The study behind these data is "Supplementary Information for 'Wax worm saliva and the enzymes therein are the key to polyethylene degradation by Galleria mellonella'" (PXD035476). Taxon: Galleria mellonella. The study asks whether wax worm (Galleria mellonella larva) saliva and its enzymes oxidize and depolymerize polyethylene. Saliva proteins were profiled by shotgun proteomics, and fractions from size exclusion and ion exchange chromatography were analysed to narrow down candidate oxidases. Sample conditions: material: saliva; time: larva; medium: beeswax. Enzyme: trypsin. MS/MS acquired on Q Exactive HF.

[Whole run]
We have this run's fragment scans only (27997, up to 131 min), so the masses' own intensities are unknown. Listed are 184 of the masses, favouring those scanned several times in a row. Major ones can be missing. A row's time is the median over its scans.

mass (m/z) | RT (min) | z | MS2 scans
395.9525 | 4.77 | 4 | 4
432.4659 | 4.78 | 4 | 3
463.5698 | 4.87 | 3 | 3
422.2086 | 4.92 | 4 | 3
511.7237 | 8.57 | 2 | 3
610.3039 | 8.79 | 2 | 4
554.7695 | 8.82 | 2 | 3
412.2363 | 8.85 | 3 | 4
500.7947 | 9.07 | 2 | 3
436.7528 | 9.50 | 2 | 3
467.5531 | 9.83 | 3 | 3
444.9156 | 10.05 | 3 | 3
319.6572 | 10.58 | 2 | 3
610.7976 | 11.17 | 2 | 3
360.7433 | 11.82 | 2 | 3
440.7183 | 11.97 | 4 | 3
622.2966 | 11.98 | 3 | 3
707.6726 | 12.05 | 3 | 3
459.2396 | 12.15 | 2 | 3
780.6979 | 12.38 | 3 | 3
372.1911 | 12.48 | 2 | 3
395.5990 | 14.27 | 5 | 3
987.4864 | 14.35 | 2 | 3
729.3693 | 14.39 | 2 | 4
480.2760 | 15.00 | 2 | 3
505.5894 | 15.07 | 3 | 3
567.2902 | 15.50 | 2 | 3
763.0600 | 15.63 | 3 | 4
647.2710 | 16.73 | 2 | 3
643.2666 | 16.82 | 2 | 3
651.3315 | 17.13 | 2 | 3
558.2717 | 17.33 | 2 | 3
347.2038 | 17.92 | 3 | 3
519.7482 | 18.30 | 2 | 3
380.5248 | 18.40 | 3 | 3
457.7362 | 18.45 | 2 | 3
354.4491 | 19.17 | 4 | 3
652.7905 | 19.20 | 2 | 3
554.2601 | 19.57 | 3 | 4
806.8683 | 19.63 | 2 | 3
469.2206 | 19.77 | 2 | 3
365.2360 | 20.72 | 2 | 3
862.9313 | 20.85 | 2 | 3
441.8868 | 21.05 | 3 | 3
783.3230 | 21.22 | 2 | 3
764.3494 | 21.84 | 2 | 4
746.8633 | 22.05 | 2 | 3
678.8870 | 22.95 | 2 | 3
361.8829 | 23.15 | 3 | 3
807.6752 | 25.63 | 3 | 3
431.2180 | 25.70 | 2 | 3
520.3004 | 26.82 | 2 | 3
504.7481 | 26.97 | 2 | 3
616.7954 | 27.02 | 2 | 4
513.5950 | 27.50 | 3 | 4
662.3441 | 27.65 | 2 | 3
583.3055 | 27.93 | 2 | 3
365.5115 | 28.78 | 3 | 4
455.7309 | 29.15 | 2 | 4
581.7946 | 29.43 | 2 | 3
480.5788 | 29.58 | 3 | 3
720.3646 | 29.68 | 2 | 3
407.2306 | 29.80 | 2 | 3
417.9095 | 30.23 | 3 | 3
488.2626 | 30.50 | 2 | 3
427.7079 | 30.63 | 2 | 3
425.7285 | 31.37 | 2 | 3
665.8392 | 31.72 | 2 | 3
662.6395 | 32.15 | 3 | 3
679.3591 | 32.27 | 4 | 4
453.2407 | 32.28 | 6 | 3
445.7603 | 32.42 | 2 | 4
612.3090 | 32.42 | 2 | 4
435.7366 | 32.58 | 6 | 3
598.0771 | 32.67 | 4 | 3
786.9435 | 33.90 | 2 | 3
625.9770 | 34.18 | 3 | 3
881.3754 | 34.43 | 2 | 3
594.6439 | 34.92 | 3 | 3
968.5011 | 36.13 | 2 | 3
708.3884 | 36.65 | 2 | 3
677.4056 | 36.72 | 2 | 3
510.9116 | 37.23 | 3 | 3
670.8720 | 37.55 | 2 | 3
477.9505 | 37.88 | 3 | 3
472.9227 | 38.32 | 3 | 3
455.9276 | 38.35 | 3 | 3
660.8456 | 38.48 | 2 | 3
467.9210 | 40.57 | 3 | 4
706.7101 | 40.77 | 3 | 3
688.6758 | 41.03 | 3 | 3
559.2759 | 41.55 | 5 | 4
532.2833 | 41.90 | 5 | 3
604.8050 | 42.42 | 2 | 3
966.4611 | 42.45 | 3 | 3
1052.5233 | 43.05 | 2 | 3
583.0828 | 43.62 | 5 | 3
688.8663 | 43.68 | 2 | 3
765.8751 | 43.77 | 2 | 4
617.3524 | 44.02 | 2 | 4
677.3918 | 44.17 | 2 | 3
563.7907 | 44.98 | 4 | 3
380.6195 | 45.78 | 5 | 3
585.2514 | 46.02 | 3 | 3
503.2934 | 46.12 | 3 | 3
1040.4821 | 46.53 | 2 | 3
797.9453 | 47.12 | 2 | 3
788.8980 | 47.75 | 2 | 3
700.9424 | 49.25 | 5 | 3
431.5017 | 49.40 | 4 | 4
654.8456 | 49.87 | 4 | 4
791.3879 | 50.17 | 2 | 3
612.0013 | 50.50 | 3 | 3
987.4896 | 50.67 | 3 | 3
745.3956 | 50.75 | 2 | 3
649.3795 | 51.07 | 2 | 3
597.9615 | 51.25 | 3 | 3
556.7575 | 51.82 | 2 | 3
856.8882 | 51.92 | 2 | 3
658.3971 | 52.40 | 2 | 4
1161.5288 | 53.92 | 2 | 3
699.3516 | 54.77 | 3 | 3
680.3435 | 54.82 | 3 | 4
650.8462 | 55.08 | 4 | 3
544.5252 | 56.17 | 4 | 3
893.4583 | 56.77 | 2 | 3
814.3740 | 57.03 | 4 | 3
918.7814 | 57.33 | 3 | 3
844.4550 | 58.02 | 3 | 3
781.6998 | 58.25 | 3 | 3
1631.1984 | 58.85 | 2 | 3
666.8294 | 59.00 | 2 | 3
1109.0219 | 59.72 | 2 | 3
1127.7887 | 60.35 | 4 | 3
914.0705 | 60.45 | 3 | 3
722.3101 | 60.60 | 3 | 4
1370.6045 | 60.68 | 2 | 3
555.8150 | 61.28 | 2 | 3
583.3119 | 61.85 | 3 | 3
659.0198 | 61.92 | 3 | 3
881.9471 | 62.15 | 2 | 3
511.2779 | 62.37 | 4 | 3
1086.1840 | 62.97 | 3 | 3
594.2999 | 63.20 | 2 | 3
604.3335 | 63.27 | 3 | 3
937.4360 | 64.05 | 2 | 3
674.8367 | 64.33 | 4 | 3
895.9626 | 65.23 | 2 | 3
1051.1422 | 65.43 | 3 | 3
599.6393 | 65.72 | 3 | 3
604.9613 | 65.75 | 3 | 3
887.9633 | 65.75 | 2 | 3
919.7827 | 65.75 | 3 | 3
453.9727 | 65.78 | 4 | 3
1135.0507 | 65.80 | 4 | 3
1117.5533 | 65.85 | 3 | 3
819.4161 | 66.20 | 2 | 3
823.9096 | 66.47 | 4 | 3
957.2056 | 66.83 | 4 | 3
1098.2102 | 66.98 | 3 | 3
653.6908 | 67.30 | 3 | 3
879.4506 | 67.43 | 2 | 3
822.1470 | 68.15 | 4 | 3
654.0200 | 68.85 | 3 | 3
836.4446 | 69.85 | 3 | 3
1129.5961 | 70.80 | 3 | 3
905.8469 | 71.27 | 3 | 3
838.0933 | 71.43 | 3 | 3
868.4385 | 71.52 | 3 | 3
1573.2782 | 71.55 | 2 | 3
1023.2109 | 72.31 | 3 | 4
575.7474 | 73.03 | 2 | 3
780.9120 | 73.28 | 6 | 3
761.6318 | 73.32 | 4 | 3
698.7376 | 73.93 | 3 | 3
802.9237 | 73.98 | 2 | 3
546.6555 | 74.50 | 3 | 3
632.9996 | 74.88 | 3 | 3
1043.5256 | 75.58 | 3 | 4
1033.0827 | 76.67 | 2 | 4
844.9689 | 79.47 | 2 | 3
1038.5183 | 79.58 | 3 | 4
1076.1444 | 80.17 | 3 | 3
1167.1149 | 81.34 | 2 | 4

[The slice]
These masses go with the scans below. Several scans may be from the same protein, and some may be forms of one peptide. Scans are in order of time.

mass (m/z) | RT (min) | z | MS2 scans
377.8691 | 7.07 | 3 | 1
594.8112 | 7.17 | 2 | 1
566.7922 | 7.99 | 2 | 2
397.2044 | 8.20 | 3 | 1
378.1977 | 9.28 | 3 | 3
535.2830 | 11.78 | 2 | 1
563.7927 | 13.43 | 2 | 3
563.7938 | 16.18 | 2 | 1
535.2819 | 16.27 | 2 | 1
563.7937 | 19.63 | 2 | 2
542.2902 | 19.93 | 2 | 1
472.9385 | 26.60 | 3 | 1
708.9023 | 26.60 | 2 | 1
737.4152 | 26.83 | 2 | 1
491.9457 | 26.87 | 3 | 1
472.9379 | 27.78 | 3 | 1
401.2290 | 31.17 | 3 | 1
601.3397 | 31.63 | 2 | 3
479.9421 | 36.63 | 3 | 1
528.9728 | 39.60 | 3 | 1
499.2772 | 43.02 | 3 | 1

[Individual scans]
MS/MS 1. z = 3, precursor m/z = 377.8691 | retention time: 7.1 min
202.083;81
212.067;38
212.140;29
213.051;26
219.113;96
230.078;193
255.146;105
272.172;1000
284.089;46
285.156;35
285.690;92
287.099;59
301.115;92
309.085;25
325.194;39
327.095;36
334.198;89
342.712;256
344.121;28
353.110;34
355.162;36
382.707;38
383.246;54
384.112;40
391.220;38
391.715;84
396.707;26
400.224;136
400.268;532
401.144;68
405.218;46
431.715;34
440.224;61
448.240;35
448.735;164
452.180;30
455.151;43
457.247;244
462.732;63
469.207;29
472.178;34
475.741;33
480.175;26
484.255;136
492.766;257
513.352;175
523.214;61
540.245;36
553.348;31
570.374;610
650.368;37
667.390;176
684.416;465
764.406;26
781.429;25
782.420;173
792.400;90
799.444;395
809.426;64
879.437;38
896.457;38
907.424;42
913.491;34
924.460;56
Assignments: 272.172 = y2, 400.268 = y3, 513.352 = y4, 570.374 = y5, 285.690 = y5 2+, 684.416 = y6, 342.712 = y6 2+, 799.444 = y7, 400.224 = y7 2+, 913.491 = y8, 457.247 = y8 2+, 492.766 = y9 2+, 219.113 = b2, 255.146 = y2-NH3, 553.348 = y5-NH3, 667.390 = y6-NH3, 334.198 = y6-NH3 2+, 781.429 = y7-H2O, 782.420 = y7-NH3, 391.220 = y7-H2O 2+, 391.715 = y7-NH3 2+, 896.457 = y8-NH3, 448.240 = y8-H2O 2+, 448.735 = y8-NH3 2+, 484.255 = y9-NH3 2+, 202.083 = internal ND-CO, 230.078 = internal ND, 285.156 = internal NGI, 287.099 = internal DNG, 301.115 = internal AND, 344.121 = internal NDN, 401.144 = internal NDNG
Proposed sequence: FANDNGIKPR (high, 99%)

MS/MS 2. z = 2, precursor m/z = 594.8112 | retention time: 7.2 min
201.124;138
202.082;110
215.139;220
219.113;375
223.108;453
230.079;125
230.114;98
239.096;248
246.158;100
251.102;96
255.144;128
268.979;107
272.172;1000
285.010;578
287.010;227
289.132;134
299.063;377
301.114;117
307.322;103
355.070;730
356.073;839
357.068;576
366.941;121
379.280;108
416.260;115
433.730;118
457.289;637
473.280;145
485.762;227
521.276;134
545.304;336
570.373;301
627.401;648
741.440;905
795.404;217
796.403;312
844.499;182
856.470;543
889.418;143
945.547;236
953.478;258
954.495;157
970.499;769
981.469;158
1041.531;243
Compared with scan 1, the neutral mass is about 57.02 Da heavier. Recurring here: that scan's b2 and y2. Shifted by that mass: scan 1's y3 to 457.289, y4 to 570.373, y5 to 627.401, y6 to 741.440, y7 to 856.470.
Assignments: 272.172 = y2, 457.289 = y3, 570.373 = y4, 627.401 = y5, 741.440 = y6, 856.470 = y7, 970.499 = y8, 485.762 = y8 2+, 1041.531 = y9, 521.276 = y9 2+, 219.113 = b2, 255.144 = y2-NH3, 953.478 = y8-NH3, 202.082 = internal ND-CO, 230.079 = internal ND, 301.114 = internal AND
Proposed sequence: FANDNGIK(cam)PR (fairly high, 90%)

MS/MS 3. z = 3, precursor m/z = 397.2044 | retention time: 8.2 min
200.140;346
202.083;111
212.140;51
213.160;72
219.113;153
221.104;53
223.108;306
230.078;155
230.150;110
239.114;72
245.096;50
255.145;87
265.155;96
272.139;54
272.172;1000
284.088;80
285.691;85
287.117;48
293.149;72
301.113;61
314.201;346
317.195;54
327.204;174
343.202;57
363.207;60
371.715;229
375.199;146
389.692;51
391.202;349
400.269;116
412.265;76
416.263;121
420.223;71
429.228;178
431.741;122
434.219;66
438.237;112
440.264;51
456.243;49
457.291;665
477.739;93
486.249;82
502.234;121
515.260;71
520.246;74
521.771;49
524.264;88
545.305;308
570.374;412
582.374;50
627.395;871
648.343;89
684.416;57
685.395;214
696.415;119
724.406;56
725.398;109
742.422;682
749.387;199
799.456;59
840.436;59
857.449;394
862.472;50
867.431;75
Assignments: -
Proposed sequence: not identified

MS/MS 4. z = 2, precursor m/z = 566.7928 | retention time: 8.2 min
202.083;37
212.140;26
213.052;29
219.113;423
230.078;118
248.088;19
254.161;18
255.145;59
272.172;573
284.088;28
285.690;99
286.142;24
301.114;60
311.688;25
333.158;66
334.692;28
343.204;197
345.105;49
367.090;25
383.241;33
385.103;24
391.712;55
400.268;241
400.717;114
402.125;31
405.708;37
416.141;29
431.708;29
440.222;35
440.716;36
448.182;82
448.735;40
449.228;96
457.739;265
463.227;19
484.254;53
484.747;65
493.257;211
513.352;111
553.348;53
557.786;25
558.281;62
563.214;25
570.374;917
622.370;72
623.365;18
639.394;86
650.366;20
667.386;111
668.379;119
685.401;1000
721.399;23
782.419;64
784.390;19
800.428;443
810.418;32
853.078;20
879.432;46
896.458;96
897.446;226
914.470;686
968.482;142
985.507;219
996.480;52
Compared with scan 1, the neutral mass is about 0.99 Da heavier. The peaks in common include scan 1's b2, y2, y3, y4, y5 and y5 2+. Moved by the same mass, divided by the ion's charge: that scan's y6 to 685.401, y6 2+ to 343.204, y7 to 800.428, y7 2+ to 400.717, y8 to 914.470.
Assignments: 272.172 = y2, 400.268 = y3, 513.352 = y4, 570.374 = y5, 285.690 = y5 2+, 685.401 = y6, 343.204 = y6 2+, 800.428 = y7, 400.717 = y7 2+, 914.470 = y8, 457.739 = y8 2+, 985.507 = y9, 493.257 = y9 2+, 219.113 = b2, 333.158 = b3, 448.182 = b4, 563.214 = b5, 254.161 = y2-H2O, 255.145 = y2-NH3, 383.241 = y3-NH3, 553.348 = y5-NH3, 668.379 = y6-NH3, 334.692 = y6-NH3 2+, 782.419 = y7-H2O, 391.712 = y7-H2O 2+, 896.458 = y8-H2O, 897.446 = y8-NH3, 448.735 = y8-H2O 2+, 449.228 = y8-NH3 2+, 968.482 = y9-NH3, 484.254 = y9-H2O 2+, 484.747 = y9-NH3 2+, 557.786 = precursor-H2O 2+, 558.281 = precursor-NH3 2+, 202.083 = internal ND-CO, 230.078 = internal ND, 286.142 = internal N(deam)GI, 301.114 = internal AND, 345.105 = internal NDN(deam), 402.125 = internal NDN(deam)G, 416.141 = internal ANDN(deam)
Proposed sequence: FANDN(deam)GIKPR (high, 99%)

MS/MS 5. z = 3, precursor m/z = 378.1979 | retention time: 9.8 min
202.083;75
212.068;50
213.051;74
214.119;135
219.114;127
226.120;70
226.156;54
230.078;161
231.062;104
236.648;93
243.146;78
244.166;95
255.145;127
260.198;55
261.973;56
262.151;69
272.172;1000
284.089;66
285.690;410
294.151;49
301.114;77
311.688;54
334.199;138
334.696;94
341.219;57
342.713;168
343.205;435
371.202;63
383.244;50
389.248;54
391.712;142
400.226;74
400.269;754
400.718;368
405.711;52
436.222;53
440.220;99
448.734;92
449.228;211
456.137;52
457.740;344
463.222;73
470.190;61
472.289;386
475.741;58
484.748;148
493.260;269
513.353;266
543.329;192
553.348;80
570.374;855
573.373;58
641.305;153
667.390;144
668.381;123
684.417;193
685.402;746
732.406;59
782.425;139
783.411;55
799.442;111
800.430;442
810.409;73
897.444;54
The same neutral mass as scan 4, at another charge, but 2 min later. Shared peaks include that scan's y5, y5 2+, y6, y6 2+, y7, y7 2+, y8 2+ and y9 2+.
Assignments: 272.172 = y2, 400.269 = y3, 513.353 = y4, 570.374 = y5, 285.690 = y5 2+, 685.402 = y6, 343.205 = y6 2+, 800.430 = y7, 400.718 = y7 2+, 457.740 = y8 2+, 493.260 = y9 2+, 219.114 = b2, 255.145 = y2-NH3, 383.244 = y3-NH3, 553.348 = y5-NH3, 668.381 = y6-NH3, 782.425 = y7-H2O, 391.712 = y7-H2O 2+, 897.444 = y8-NH3, 448.734 = y8-H2O 2+, 449.228 = y8-NH3 2+, 484.748 = y9-NH3 2+, 202.083 = internal ND-CO, 226.156 = internal KP, 230.078 = internal ND, 231.062 = internal DN(deam), 301.114 = internal AND
Proposed sequence: FANDN(deam)GIKPR (fairly high, 95%)

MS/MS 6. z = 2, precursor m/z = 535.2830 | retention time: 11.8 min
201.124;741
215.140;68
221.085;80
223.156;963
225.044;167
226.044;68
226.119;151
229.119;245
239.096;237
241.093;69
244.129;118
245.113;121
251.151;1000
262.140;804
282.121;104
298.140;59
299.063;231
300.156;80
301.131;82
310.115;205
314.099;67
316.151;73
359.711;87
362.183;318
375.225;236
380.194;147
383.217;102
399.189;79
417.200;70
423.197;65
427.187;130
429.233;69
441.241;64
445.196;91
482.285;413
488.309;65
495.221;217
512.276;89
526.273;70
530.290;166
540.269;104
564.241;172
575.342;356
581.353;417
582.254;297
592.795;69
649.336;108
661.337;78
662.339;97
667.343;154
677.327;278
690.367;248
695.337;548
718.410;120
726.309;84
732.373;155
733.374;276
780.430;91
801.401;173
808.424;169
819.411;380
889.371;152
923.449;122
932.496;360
Assignments: 262.140 = y2, 375.225 = y3, 488.309 = y4, 575.342 = y5, 690.367 = y6, 819.411 = y7, 932.496 = y8, 251.151 = b2, 380.194 = b3, 495.221 = b4, 582.254 = b5, 695.337 = b6, 808.424 = b7, 923.449 = b8, 244.129 = y2-H2O, 245.113 = y2-NH3, 801.401 = y7-H2O, 362.183 = b3-H2O, 564.241 = b5-H2O, 677.327 = b6-H2O, 223.156 = a2, 667.343 = a6, 780.430 = a7, 526.273 = precursor-H2O 2+, 201.124 = internal SL, 229.119 = internal ID, 298.140 = internal DSL-H2O, 316.151 = internal DSL, 429.233 = internal DSLI, 445.196 = internal LEDS
Proposed sequence: HLEDSLIDK (high, 99%)

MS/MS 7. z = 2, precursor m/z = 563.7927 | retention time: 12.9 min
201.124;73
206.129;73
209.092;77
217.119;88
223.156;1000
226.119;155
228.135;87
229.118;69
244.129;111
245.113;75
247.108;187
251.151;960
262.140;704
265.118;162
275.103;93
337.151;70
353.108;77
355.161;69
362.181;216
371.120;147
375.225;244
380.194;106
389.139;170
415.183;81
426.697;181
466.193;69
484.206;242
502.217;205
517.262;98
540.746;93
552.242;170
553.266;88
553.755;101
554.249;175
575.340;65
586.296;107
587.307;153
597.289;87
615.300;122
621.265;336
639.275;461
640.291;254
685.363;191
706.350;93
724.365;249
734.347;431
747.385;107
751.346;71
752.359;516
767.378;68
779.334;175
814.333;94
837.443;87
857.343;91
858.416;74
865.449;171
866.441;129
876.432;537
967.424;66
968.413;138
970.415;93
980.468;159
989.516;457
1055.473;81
Compared with scan 6, this peptide measures about 57.02 Da heavier. Recurring here: that scan's b2, b3, y2, y3 and y5. Shifted by that mass: that scan's b4 to 552.242, b5 to 639.275, b6 to 752.359, b7 to 865.449, b8 to 980.468.
Assignments: 262.140 = y2, 375.225 = y3, 575.340 = y5, 747.385 = y6, 876.432 = y7, 989.516 = y8, 251.151 = b2, 380.194 = b3, 552.242 = b4, 639.275 = b5, 752.359 = b6, 865.449 = b7, 980.468 = b8, 244.129 = y2-H2O, 245.113 = y2-NH3, 858.416 = y7-H2O, 362.181 = b3-H2O, 621.265 = b5-H2O, 734.347 = b6-H2O, 223.156 = a2, 724.365 = a6, 837.443 = a7, 201.124 = internal SL, 229.118 = internal ID, 415.183 = internal LED(cam), 502.217 = internal LED(cam)S
Proposed sequence: HLED(cam)SLIDK (fairly high, 90%)

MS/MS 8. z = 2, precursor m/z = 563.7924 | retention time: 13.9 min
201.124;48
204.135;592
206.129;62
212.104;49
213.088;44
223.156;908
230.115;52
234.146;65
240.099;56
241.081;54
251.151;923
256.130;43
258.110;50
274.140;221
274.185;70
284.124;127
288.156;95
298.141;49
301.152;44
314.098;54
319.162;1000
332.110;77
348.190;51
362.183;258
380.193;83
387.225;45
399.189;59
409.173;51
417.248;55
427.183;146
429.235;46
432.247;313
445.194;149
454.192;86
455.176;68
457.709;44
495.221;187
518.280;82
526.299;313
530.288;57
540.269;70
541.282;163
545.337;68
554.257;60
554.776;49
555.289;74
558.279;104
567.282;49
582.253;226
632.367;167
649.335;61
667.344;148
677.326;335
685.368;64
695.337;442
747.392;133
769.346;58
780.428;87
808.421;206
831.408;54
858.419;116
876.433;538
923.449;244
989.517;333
Assignments: -
Proposed sequence: no peptide assigned

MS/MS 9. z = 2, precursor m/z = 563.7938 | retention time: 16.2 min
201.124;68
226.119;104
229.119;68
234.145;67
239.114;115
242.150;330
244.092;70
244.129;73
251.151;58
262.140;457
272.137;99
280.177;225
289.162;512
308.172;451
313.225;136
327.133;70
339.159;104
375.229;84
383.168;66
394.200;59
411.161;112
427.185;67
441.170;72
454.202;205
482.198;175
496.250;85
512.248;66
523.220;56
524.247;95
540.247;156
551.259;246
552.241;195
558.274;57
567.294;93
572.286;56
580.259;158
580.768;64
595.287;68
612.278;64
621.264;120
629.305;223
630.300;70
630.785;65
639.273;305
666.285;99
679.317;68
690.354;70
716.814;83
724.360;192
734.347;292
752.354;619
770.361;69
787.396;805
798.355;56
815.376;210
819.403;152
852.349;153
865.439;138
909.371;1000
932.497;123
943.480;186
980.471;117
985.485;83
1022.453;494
Same precursor as scan 7, but 3 min later. A modification may sit on another residue here, which would move the fragments between the two sites. Recurring here: scan 7's b4, b5, b6, b7, b8, y2 and y3.
Assignments: 262.140 = y2, 375.229 = y3, 690.354 = y6, 819.403 = y7, 932.497 = y8, 308.172 = b2, 552.241 = b4, 639.273 = b5, 752.354 = b6, 865.439 = b7, 980.471 = b8, 244.129 = y2-H2O, 621.264 = b5-H2O, 734.347 = b6-H2O, 280.177 = a2, 524.247 = a4, 724.360 = a6
Proposed sequence: H(cam)LEDSLIDK (medium, 75%); else (cam)-HLEDSLIDK (very low, 15%)
The site of the modification is ambiguous.

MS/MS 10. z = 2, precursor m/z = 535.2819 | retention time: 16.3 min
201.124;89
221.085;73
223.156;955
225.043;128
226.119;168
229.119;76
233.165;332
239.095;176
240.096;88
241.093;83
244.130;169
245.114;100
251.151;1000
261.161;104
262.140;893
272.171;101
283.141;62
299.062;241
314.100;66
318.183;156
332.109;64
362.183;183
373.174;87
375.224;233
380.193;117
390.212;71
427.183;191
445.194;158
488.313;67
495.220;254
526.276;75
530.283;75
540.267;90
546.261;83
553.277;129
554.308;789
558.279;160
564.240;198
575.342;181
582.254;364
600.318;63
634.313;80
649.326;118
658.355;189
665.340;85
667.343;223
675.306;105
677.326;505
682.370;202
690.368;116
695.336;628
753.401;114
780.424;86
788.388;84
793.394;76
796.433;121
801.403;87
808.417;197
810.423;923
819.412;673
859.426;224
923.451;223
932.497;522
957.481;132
Same precursor as scan 6, but 4 min later. Recurring here: scan 6's b8, y2, y3, y4, y5, y6, y7 and y8.
Assignments: 262.140 = y2, 375.224 = y3, 488.313 = y4, 575.342 = y5, 690.368 = y6, 819.412 = y7, 932.497 = y8, 251.151 = b2, 380.193 = b3, 495.220 = b4, 582.254 = b5, 695.336 = b6, 808.417 = b7, 923.451 = b8, 244.130 = y2-H2O, 245.114 = y2-NH3, 801.403 = y7-H2O, 362.183 = b3-H2O, 564.240 = b5-H2O, 677.326 = b6-H2O, 223.156 = a2, 667.343 = a6, 780.424 = a7, 526.276 = precursor-H2O 2+, 201.124 = internal SL, 229.119 = internal ID, 314.100 = internal EDS-H2O, 332.109 = internal EDS, 445.194 = internal LEDS
Proposed sequence: HLEDSLIDK (high, 99%)
Probably co-isolated: LFGAQPANPR, 2+, precursor 535.79. Ions: 261.161 = b2, 272.171 = y2, 318.183 = b3, 554.308 = y5, 753.401 = y7, 810.423 = y8

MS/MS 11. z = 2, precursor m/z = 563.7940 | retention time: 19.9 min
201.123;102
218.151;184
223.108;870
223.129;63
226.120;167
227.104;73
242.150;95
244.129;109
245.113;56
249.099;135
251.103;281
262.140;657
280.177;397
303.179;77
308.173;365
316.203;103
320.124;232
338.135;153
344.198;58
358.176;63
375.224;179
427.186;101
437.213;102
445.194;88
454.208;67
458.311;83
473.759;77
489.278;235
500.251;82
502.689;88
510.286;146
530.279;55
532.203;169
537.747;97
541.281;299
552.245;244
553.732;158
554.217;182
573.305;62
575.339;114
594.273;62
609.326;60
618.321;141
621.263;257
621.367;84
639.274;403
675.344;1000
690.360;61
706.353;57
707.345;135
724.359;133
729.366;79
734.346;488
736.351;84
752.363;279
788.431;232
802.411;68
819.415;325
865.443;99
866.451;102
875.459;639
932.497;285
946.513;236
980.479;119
The same precursor as scan 7, but 7 min later. A modification may sit on another residue here, which would move the fragments between the two sites. Shared peaks include that scan's b4, b5, b6, b7, b8, y2, y3 and y5.
Assignments: 262.140 = y2, 375.224 = y3, 575.339 = y5, 690.360 = y6, 819.415 = y7, 932.497 = y8, 308.173 = b2, 437.213 = b3, 552.245 = b4, 639.274 = b5, 752.363 = b6, 865.443 = b7, 980.479 = b8, 244.129 = y2-H2O, 245.113 = y2-NH3, 621.263 = b5-H2O, 734.346 = b6-H2O, 280.177 = a2, 724.359 = a6, 445.194 = internal LEDS, 866.451 = b7 isotope
Proposed sequence: H(cam)LEDSLIDK (low, 55%); else (cam)-HLEDSLIDK (very low, 30%)
The site of the modification is ambiguous.

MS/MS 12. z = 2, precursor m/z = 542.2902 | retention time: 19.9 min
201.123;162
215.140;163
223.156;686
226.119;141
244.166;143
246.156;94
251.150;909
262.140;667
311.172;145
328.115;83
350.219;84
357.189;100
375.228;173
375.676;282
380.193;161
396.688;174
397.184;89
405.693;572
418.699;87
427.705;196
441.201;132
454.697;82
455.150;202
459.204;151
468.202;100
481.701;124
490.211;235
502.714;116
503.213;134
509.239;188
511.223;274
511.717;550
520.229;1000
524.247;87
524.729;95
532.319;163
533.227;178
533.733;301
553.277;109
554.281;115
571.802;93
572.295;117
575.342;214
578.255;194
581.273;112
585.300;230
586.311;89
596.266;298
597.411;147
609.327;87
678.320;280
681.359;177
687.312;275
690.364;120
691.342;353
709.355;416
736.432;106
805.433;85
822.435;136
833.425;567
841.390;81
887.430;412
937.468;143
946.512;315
Against scan 6, the neutral mass is about 14.01 Da heavier. Shared peaks include scan 6's b2, y2, y3, y5 and y6. Shifted by that mass: scan 6's b4 to 509.239, b5 to 596.266, b6 to 709.355, b7 to 822.435, b8 to 937.468.
Assignments: 262.140 = y2, 375.228 = y3, 575.342 = y5, 690.364 = y6, 833.425 = y7, 946.512 = y8, 251.150 = b2, 509.239 = b4, 596.266 = b5, 709.355 = b6, 822.435 = b7, 937.468 = b8, 578.255 = b5-H2O, 691.342 = b6-H2O, 223.156 = a2, 681.359 = a6
Proposed sequence: HLE(me)DSLIDK (medium, 75%); else HLED(me)SLIDK (very low, 15%)
The site of the modification is ambiguous.

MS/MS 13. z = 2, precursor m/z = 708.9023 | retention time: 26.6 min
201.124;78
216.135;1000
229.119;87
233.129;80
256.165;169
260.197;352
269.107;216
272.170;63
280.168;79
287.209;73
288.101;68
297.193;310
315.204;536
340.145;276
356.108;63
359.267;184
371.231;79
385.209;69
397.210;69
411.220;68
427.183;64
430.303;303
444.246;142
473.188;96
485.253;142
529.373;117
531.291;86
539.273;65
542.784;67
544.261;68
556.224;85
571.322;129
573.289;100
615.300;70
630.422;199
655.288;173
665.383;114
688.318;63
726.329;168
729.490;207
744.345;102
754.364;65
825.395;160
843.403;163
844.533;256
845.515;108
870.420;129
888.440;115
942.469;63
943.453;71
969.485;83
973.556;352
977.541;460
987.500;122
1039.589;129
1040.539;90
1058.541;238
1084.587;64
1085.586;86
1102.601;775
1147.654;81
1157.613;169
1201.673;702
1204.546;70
Assignments: 260.197 = y2, 359.267 = y3, 430.303 = y4, 529.373 = y5, 630.422 = y6, 729.490 = y7, 973.556 = y9, 1102.601 = y10, 1201.673 = y11, 665.383 = y12 2+, 216.135 = b2, 315.204 = b3, 444.246 = b4, 573.289 = b5, 688.318 = b6, 888.440 = b8, 987.500 = b9, 1058.541 = b10, 1157.613 = b11, 1084.587 = y10-H2O, 1085.586 = y10-NH3, 297.193 = b3-H2O, 870.420 = b8-H2O, 969.485 = b9-H2O, 485.253 = b9-H2O 2+, 1040.539 = b10-H2O, 287.209 = a3, 201.124 = internal VT, 229.119 = internal VE, 371.231 = internal VTVA, 473.188 = internal VEED
Proposed sequence: SKVEEDVTVAVLK (high, 99%)

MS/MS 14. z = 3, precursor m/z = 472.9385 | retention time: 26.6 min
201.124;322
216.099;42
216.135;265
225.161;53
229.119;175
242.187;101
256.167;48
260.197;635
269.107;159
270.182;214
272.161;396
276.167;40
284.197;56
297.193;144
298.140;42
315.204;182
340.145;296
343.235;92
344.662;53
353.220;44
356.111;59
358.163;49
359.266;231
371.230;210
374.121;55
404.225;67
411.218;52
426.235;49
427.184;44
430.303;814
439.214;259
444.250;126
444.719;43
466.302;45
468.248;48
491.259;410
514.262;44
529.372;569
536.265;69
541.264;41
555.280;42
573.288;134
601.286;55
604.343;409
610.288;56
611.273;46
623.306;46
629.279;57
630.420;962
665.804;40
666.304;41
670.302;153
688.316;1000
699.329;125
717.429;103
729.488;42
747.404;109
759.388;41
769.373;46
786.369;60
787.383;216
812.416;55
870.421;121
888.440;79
The same neutral mass as scan 13, in a different charge state and at about the same time. Shared peaks include that scan's b6, b8, y2, y3, y4, y5, y6 and y7.
Assignments: 260.197 = y2, 359.266 = y3, 430.303 = y4, 529.372 = y5, 630.420 = y6, 729.488 = y7, 216.135 = b2, 315.204 = b3, 444.250 = b4, 573.288 = b5, 688.316 = b6, 344.662 = b6 2+, 787.383 = b7, 888.440 = b8, 444.719 = b8 2+, 242.187 = y2-H2O, 297.193 = b3-H2O, 426.235 = b4-H2O, 555.280 = b5-H2O, 670.302 = b6-H2O, 769.373 = b7-H2O, 870.421 = b8-H2O, 759.388 = a7, 201.124 = internal VT, 229.119 = internal VE, 270.182 = internal VAV, 272.161 = internal TVA, 284.197 = internal AVL, 356.111 = internal EED-H2O, 358.163 = internal VEE, 371.230 = internal VTVA, 374.121 = internal EED
Proposed sequence: SKVEEDVTVAVLK (high, 99%)
Probably co-isolated: MHAVPYIISQTR, 3+, precursor 472.59. Ions: 269.107 = b2, 276.167 = y2, 340.145 = b3, 404.225 = y3, 439.214 = b4, 491.259 = y4, 536.265 = b5, 604.343 = y5, 699.329 = b6, 717.429 = y6, 812.416 = b7

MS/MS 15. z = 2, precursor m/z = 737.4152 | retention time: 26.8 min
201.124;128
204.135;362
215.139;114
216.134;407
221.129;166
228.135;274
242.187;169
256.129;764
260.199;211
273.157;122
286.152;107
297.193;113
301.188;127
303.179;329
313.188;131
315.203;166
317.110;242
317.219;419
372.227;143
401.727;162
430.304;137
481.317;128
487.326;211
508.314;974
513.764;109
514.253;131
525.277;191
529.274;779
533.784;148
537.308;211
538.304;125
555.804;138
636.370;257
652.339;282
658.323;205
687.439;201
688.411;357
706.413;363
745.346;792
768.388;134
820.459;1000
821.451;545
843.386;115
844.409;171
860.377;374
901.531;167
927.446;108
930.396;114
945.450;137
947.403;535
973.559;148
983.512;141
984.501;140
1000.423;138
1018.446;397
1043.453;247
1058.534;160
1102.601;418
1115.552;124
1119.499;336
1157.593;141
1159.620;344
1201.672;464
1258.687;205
Relative to scan 14, this peptide measures about 57.02 Da heavier. Shared peaks include that scan's y2 and y4. Shifted by that mass: that scan's b2 to 273.157, b3 to 372.227, b6 to 745.346, b7 to 844.409, b8 to 945.450.
Assignments: 260.199 = y2, 430.304 = y4, 973.559 = y9, 1102.601 = y10, 1201.672 = y11, 273.157 = b2, 372.227 = b3, 745.346 = b6, 844.409 = b7, 945.450 = b8, 1115.552 = b10, 242.187 = y2-H2O, 256.129 = b2-NH3, 927.446 = b8-H2O, 513.764 = b9-H2O 2+, 514.253 = b9-NH3 2+
Proposed sequence: SK(cam)VEEDVTVAVLK (low, 60%); else SKVE(cam)EDVTVAVLK (very low, 5%); else (cam)-SKVEEDVTVAVLK (very low, 5%)
The site of the modification is ambiguous.

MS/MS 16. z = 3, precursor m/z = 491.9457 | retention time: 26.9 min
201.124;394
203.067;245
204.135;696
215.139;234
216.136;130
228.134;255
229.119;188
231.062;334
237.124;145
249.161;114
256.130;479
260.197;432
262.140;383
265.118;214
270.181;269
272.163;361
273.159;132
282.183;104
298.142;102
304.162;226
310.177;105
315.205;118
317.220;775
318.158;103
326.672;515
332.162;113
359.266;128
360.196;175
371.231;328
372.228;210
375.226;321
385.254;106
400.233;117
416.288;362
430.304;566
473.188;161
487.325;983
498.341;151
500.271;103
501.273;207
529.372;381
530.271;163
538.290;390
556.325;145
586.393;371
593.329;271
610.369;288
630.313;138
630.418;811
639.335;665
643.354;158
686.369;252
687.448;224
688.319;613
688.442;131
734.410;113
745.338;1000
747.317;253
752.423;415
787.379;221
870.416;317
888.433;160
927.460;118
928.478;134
Assignments: 260.197 = y2, 359.266 = y3, 430.304 = y4, 529.372 = y5, 630.418 = y6, 273.159 = b2, 372.228 = b3, 501.273 = b4, 630.313 = b5, 745.338 = b6, 256.130 = b2-NH3, 927.460 = b8-H2O, 270.181 = internal VAV, 272.163 = internal TVA, 371.231 = internal VTVA, 473.188 = internal VEED
Proposed sequence: SK(cam)VEEDVTVAVLK (very low, 35%); else SKVEEDVTVAVLK(cam) (very low, 15%); else (cam)-SKVEEDVTVAVLK (very low, 10%); else SKVE(cam)EDVTVAVLK (very low, 5%)
The site of the modification is ambiguous.

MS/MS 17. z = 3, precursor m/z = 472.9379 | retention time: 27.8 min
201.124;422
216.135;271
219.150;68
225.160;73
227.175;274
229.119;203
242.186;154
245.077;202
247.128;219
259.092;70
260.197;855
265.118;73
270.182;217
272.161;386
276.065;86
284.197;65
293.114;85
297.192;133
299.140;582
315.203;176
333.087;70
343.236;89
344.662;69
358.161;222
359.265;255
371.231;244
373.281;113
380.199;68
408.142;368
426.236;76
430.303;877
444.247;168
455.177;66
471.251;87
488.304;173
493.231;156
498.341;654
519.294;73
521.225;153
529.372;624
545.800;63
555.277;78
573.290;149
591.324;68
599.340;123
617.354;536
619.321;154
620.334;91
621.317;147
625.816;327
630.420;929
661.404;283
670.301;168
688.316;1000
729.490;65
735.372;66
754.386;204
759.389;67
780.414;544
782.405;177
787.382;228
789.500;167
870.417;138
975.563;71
Same precursor as scan 14. Recurring here: that scan's b6 2+, b7, y2, y3, y4, y5, y6 and y7.
Assignments: 260.197 = y2, 359.265 = y3, 430.303 = y4, 529.372 = y5, 630.420 = y6, 729.490 = y7, 216.135 = b2, 315.203 = b3, 444.247 = b4, 573.290 = b5, 688.316 = b6, 344.662 = b6 2+, 787.382 = b7, 242.186 = y2-H2O, 297.192 = b3-H2O, 426.236 = b4-H2O, 555.277 = b5-H2O, 670.301 = b6-H2O, 870.417 = b8-H2O, 759.389 = a7, 201.124 = internal VT, 229.119 = internal VE, 245.077 = internal ED, 259.092 = internal EE, 270.182 = internal VAV, 272.161 = internal TVA, 284.197 = internal AVL, 358.161 = internal VEE, 371.231 = internal VTVA
Proposed sequence: SKVEEDVTVAVLK (high, 99%)

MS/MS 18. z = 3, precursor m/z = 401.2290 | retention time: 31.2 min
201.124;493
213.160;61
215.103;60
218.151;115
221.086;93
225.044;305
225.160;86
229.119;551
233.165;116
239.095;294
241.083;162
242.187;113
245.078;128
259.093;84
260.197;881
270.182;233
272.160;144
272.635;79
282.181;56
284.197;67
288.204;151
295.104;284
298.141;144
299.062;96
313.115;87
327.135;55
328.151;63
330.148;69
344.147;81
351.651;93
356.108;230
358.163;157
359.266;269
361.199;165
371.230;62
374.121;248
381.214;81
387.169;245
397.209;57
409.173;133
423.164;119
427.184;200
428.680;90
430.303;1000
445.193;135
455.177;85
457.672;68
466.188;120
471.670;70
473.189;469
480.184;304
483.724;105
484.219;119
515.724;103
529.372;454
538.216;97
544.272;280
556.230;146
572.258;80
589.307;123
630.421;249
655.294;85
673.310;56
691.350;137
Relative to scan 13, this peptide measures about 215.12 Da lighter. The peaks in common include that scan's y2, y3, y4, y5 and y6. Shifted by that mass: that scan's b4 to 229.119 (b2 here), b5 to 358.163 (b3 here), b6 to 473.189 (b4 here), b8 to 673.310 (b6 here).
Assignments: 260.197 = y2, 359.266 = y3, 430.303 = y4, 529.372 = y5, 630.421 = y6, 229.119 = b2, 358.163 = b3, 473.189 = b4, 572.258 = b5, 673.310 = b6, 242.187 = y2-H2O, 455.177 = b4-H2O, 655.294 = b6-H2O, 201.124 = a2, 445.193 = a4, 213.160 = internal VL, 215.103 = internal DV, 241.083 = internal EE-H2O, 245.078 = internal ED, 259.093 = internal EE, 270.182 = internal VAV, 272.160 = internal TVA, 284.197 = internal AVL, 344.147 = internal EDV, 356.108 = internal EED-H2O, 371.230 = internal VTVA, 374.121 = internal EED
Proposed sequence: VEEDVTVAVLK (high, 99%)

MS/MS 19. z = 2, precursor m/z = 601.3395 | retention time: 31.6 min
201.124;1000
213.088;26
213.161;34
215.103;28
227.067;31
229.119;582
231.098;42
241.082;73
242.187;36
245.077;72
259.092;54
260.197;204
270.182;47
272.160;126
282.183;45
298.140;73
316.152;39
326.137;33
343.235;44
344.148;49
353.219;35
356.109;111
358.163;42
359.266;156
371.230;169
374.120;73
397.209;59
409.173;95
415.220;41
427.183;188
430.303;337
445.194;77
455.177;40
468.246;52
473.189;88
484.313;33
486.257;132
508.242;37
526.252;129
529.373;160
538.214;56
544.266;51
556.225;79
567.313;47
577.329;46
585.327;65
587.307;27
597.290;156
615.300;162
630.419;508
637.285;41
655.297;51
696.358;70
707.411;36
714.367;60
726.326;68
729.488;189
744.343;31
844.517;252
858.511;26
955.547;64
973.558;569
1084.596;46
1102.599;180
Same neutral mass as scan 18, at another charge and at about the same time. The peaks in common include scan 18's b2, b3, b4, y2, y3, y4, y5 and y6.
Assignments: 260.197 = y2, 359.266 = y3, 430.303 = y4, 529.373 = y5, 630.419 = y6, 729.488 = y7, 844.517 = y8, 973.558 = y9, 1102.599 = y10, 229.119 = b2, 358.163 = b3, 473.189 = b4, 242.187 = y2-H2O, 955.547 = y9-H2O, 1084.596 = y10-H2O, 455.177 = b4-H2O, 655.297 = b6-H2O, 201.124 = a2, 445.194 = a4, 213.161 = internal VL, 215.103 = internal DV, 227.067 = internal ED-H2O, 231.098 = internal EE-CO, 241.082 = internal EE-H2O, 245.077 = internal ED, 259.092 = internal EE, 270.182 = internal VAV, 272.160 = internal TVA, 298.140 = internal DVT-H2O, 316.152 = internal DVT, 326.137 = internal EDV-H2O, 344.148 = internal EDV, 356.109 = internal EED-H2O, 371.230 = internal VTVA, 374.120 = internal EED, 415.220 = internal DVTV
Proposed sequence: VEEDVTVAVLK (high, 99%)

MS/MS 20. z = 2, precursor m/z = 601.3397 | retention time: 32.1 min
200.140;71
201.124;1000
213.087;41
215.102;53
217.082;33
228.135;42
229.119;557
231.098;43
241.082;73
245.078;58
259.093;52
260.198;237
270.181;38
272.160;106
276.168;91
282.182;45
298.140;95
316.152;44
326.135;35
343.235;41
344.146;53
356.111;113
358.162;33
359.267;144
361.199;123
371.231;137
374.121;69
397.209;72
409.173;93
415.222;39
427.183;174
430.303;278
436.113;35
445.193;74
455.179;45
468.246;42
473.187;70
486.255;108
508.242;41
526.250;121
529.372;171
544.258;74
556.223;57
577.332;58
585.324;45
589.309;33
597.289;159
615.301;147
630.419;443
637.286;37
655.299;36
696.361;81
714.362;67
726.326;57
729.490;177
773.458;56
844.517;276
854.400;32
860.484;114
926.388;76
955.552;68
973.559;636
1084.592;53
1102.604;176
The same neutral mass as scan 18, at another charge. The peaks in common include that scan's b2, b3, b4, y2, y3, y4, y5 and y6.
Assignments: 260.198 = y2, 359.267 = y3, 430.303 = y4, 529.372 = y5, 630.419 = y6, 729.490 = y7, 844.517 = y8, 973.559 = y9, 1102.604 = y10, 229.119 = b2, 358.162 = b3, 473.187 = b4, 955.552 = y9-H2O, 1084.592 = y10-H2O, 455.179 = b4-H2O, 655.299 = b6-H2O, 201.124 = a2, 445.193 = a4, 215.102 = internal DV, 217.082 = internal ED-CO, 231.098 = internal EE-CO, 241.082 = internal EE-H2O, 245.078 = internal ED, 259.093 = internal EE, 270.181 = internal VAV, 272.160 = internal TVA, 298.140 = internal DVT-H2O, 316.152 = internal DVT, 326.135 = internal EDV-H2O, 344.146 = internal EDV, 356.111 = internal EED-H2O, 371.231 = internal VTVA, 374.121 = internal EED, 415.222 = internal DVTV
Proposed sequence: VEEDVTVAVLK (high, 99%)

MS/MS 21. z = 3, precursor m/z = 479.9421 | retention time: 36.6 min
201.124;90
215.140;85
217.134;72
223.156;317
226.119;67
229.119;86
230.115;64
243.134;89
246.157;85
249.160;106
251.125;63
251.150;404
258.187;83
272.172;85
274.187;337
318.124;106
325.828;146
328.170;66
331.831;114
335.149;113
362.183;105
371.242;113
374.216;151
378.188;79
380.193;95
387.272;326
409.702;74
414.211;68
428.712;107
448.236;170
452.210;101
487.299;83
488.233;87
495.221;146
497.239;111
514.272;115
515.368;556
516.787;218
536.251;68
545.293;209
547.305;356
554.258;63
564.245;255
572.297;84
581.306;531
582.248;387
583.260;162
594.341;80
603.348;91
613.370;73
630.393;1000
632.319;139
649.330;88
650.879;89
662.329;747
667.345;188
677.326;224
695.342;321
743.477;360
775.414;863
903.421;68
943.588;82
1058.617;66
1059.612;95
Relative to scan 7, this peptide measures about 311.23 Da heavier. Shared peaks include that scan's b2 and b3. Shifted by that mass: that scan's y6 to 1058.617 (y9 here).
Assignments: 274.187 = y2, 387.272 = y3, 515.368 = y4, 258.187 = y4 2+, 630.393 = y5, 743.477 = y6, 943.588 = y8, 1058.617 = y9, 594.341 = y10 2+, 650.879 = y11 2+, 251.150 = b2, 380.193 = b3, 495.221 = b4, 582.248 = b5, 695.342 = b6, 613.370 = y5-NH3, 362.183 = b3-H2O, 564.245 = b5-H2O, 677.326 = b6-H2O, 223.156 = a2, 554.258 = a5, 667.345 = a6, 201.124 = internal SL, 215.140 = internal LE-CO, 229.119 = internal ID, 243.134 = internal LE
Proposed sequence: HLEDSLIDKLVR (high, 99%)

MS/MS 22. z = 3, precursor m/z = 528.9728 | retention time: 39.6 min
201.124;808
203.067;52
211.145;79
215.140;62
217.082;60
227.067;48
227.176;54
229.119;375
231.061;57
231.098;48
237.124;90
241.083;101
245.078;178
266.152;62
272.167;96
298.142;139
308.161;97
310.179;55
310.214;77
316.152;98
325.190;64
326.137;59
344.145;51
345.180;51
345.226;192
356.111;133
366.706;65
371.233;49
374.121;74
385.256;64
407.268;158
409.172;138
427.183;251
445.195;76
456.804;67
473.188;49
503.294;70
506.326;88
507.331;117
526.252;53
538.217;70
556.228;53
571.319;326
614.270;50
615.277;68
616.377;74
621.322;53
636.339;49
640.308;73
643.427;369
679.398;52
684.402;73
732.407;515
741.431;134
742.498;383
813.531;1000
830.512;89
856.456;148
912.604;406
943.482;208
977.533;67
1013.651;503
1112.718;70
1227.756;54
Against scan 18, the neutral mass is about 383.23 Da heavier. The peaks in common include that scan's b2 and b4. Shifted by that mass: scan 18's y2 to 643.427 (y5 here), y3 to 742.498 (y6 here), y4 to 813.531 (y7 here), y5 to 912.604 (y8 here), y6 to 1013.651 (y9 here).
Assignments: 345.226 = y3, 643.427 = y5, 742.498 = y6, 813.531 = y7, 407.268 = y7 2+, 912.604 = y8, 456.804 = y8 2+, 1013.651 = y9, 507.331 = y9 2+, 1112.718 = y10, 1227.756 = y11, 229.119 = b2, 473.188 = b4, 201.124 = a2, 445.195 = a4, 217.082 = internal ED-CO, 227.067 = internal ED-H2O, 245.078 = internal ED, 298.142 = internal DVT-H2O, 316.152 = internal DVT, 326.137 = internal EDV-H2O, 344.145 = internal EDV, 356.111 = internal EED-H2O, 374.121 = internal EED
Proposed sequence: VEEDVTVAVLK(cam)GIR (medium, 70%)

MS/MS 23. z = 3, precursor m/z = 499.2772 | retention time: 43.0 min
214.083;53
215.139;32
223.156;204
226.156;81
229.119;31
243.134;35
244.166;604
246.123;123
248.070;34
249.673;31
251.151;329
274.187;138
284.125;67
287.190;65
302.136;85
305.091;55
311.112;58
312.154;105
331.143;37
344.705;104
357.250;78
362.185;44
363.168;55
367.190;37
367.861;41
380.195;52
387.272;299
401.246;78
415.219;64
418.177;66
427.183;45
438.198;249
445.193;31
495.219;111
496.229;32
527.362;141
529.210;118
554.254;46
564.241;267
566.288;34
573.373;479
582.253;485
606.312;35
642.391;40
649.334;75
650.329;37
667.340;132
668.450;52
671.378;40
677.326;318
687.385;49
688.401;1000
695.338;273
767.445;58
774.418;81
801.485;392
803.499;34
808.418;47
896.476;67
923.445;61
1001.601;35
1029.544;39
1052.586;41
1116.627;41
Relative to scan 21, the neutral mass is about 58.01 Da heavier. Shared peaks include scan 21's b2, b3, b4, b5, b6, y2 and y3. Shifted by that mass, divided by the ion's charge: scan 21's y4 to 573.373, y4 2+ to 287.190, y5 to 688.401, y6 to 801.485, y8 to 1001.601.
Assignments: 274.187 = y2, 387.272 = y3, 573.373 = y4, 287.190 = y4 2+, 688.401 = y5, 344.705 = y5 2+, 801.485 = y6, 401.246 = y6 2+, 1001.601 = y8, 1116.627 = y9, 251.151 = b2, 380.195 = b3, 495.219 = b4, 582.253 = b5, 695.338 = b6, 808.418 = b7, 923.445 = b8, 671.378 = y5-NH3, 362.185 = b3-H2O, 564.241 = b5-H2O, 677.326 = b6-H2O, 223.156 = a2, 554.254 = a5, 667.340 = a6, 215.139 = internal LE-CO, 229.119 = internal ID, 243.134 = internal LE, 302.136 = internal DK(cm), 415.219 = internal IDK(cm), 445.193 = internal LEDS
Proposed sequence: HLEDSLIDK(cm)LVR (medium, 75%)

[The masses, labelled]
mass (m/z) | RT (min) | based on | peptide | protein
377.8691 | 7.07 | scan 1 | FANDNGIKPR | Apolipophorin isoform X1 (A0A6J1X726)
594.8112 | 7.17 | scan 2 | FANDNGIK(cam)PR | Apolipophorin isoform X1 (A0A6J1X726)
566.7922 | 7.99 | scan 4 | FANDN(deam)GIKPR | Apolipophorin isoform X1 (A0A6J1X726)
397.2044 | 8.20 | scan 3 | no label | -
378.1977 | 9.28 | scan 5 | FANDN(deam)GIKPR | Apolipophorin isoform X1 (A0A6J1X726)
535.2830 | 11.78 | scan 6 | HLEDSLIDK | Apolipophorin isoform X1 (A0A6J1X726)
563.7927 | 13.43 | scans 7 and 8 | HLED(cam)SLIDK | Apolipophorin isoform X1 (A0A6J1X726)
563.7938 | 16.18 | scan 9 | H(cam)LEDSLIDK (site uncertain) | Apolipophorin isoform X1 (A0A6J1X726)
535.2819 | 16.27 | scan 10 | HLEDSLIDK | Apolipophorin isoform X1 (A0A6J1X726)
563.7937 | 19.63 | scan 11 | H(cam)LEDSLIDK (site uncertain) | Apolipophorin isoform X1 (A0A6J1X726)
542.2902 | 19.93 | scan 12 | HLE(me)DSLIDK (site uncertain) | Apolipophorin isoform X1 (A0A6J1X726)
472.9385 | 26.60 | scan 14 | SKVEEDVTVAVLK | Apolipophorin isoform X1 (A0A6J1X726)
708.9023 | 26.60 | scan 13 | SKVEEDVTVAVLK | Apolipophorin isoform X1 (A0A6J1X726)
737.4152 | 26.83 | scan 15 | SK(cam)VEEDVTVAVLK (uncertain) | Apolipophorin isoform X1 (A0A6J1X726), if the peptide is right
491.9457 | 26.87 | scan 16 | SK(cam)VEEDVTVAVLK (only a guess) | Apolipophorin isoform X1 (A0A6J1X726), if the peptide is right
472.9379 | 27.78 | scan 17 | SKVEEDVTVAVLK | Apolipophorin isoform X1 (A0A6J1X726)
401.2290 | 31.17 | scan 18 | VEEDVTVAVLK | Apolipophorin isoform X1 (A0A6J1X726)
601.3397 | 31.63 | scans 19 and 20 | VEEDVTVAVLK | Apolipophorin isoform X1 (A0A6J1X726)
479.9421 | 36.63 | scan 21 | HLEDSLIDKLVR | Apolipophorin isoform X1 (A0A6J1X726)
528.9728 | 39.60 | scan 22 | VEEDVTVAVLK(cam)GIR (uncertain) | Apolipophorin isoform X1 (A0A6J1X726), if the peptide is right
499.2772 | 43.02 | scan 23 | HLEDSLIDK(cm)LVR (uncertain) | Apolipophorin isoform X1 (A0A6J1X726), if the peptide is right

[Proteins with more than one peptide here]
- Scans 1, 2, 4, 5, 6, 7, 9, 10, 11, 12, 13, 14, 17, 18, 19, 20 and 21: 5 peptides of Apolipophorin isoform X1 (LOC113521068, A0A6J1X726). These scans cover residues 458-470 and 477-498 of its 3305 residues. Scans 15, 16, 22 and 23 may belong here too.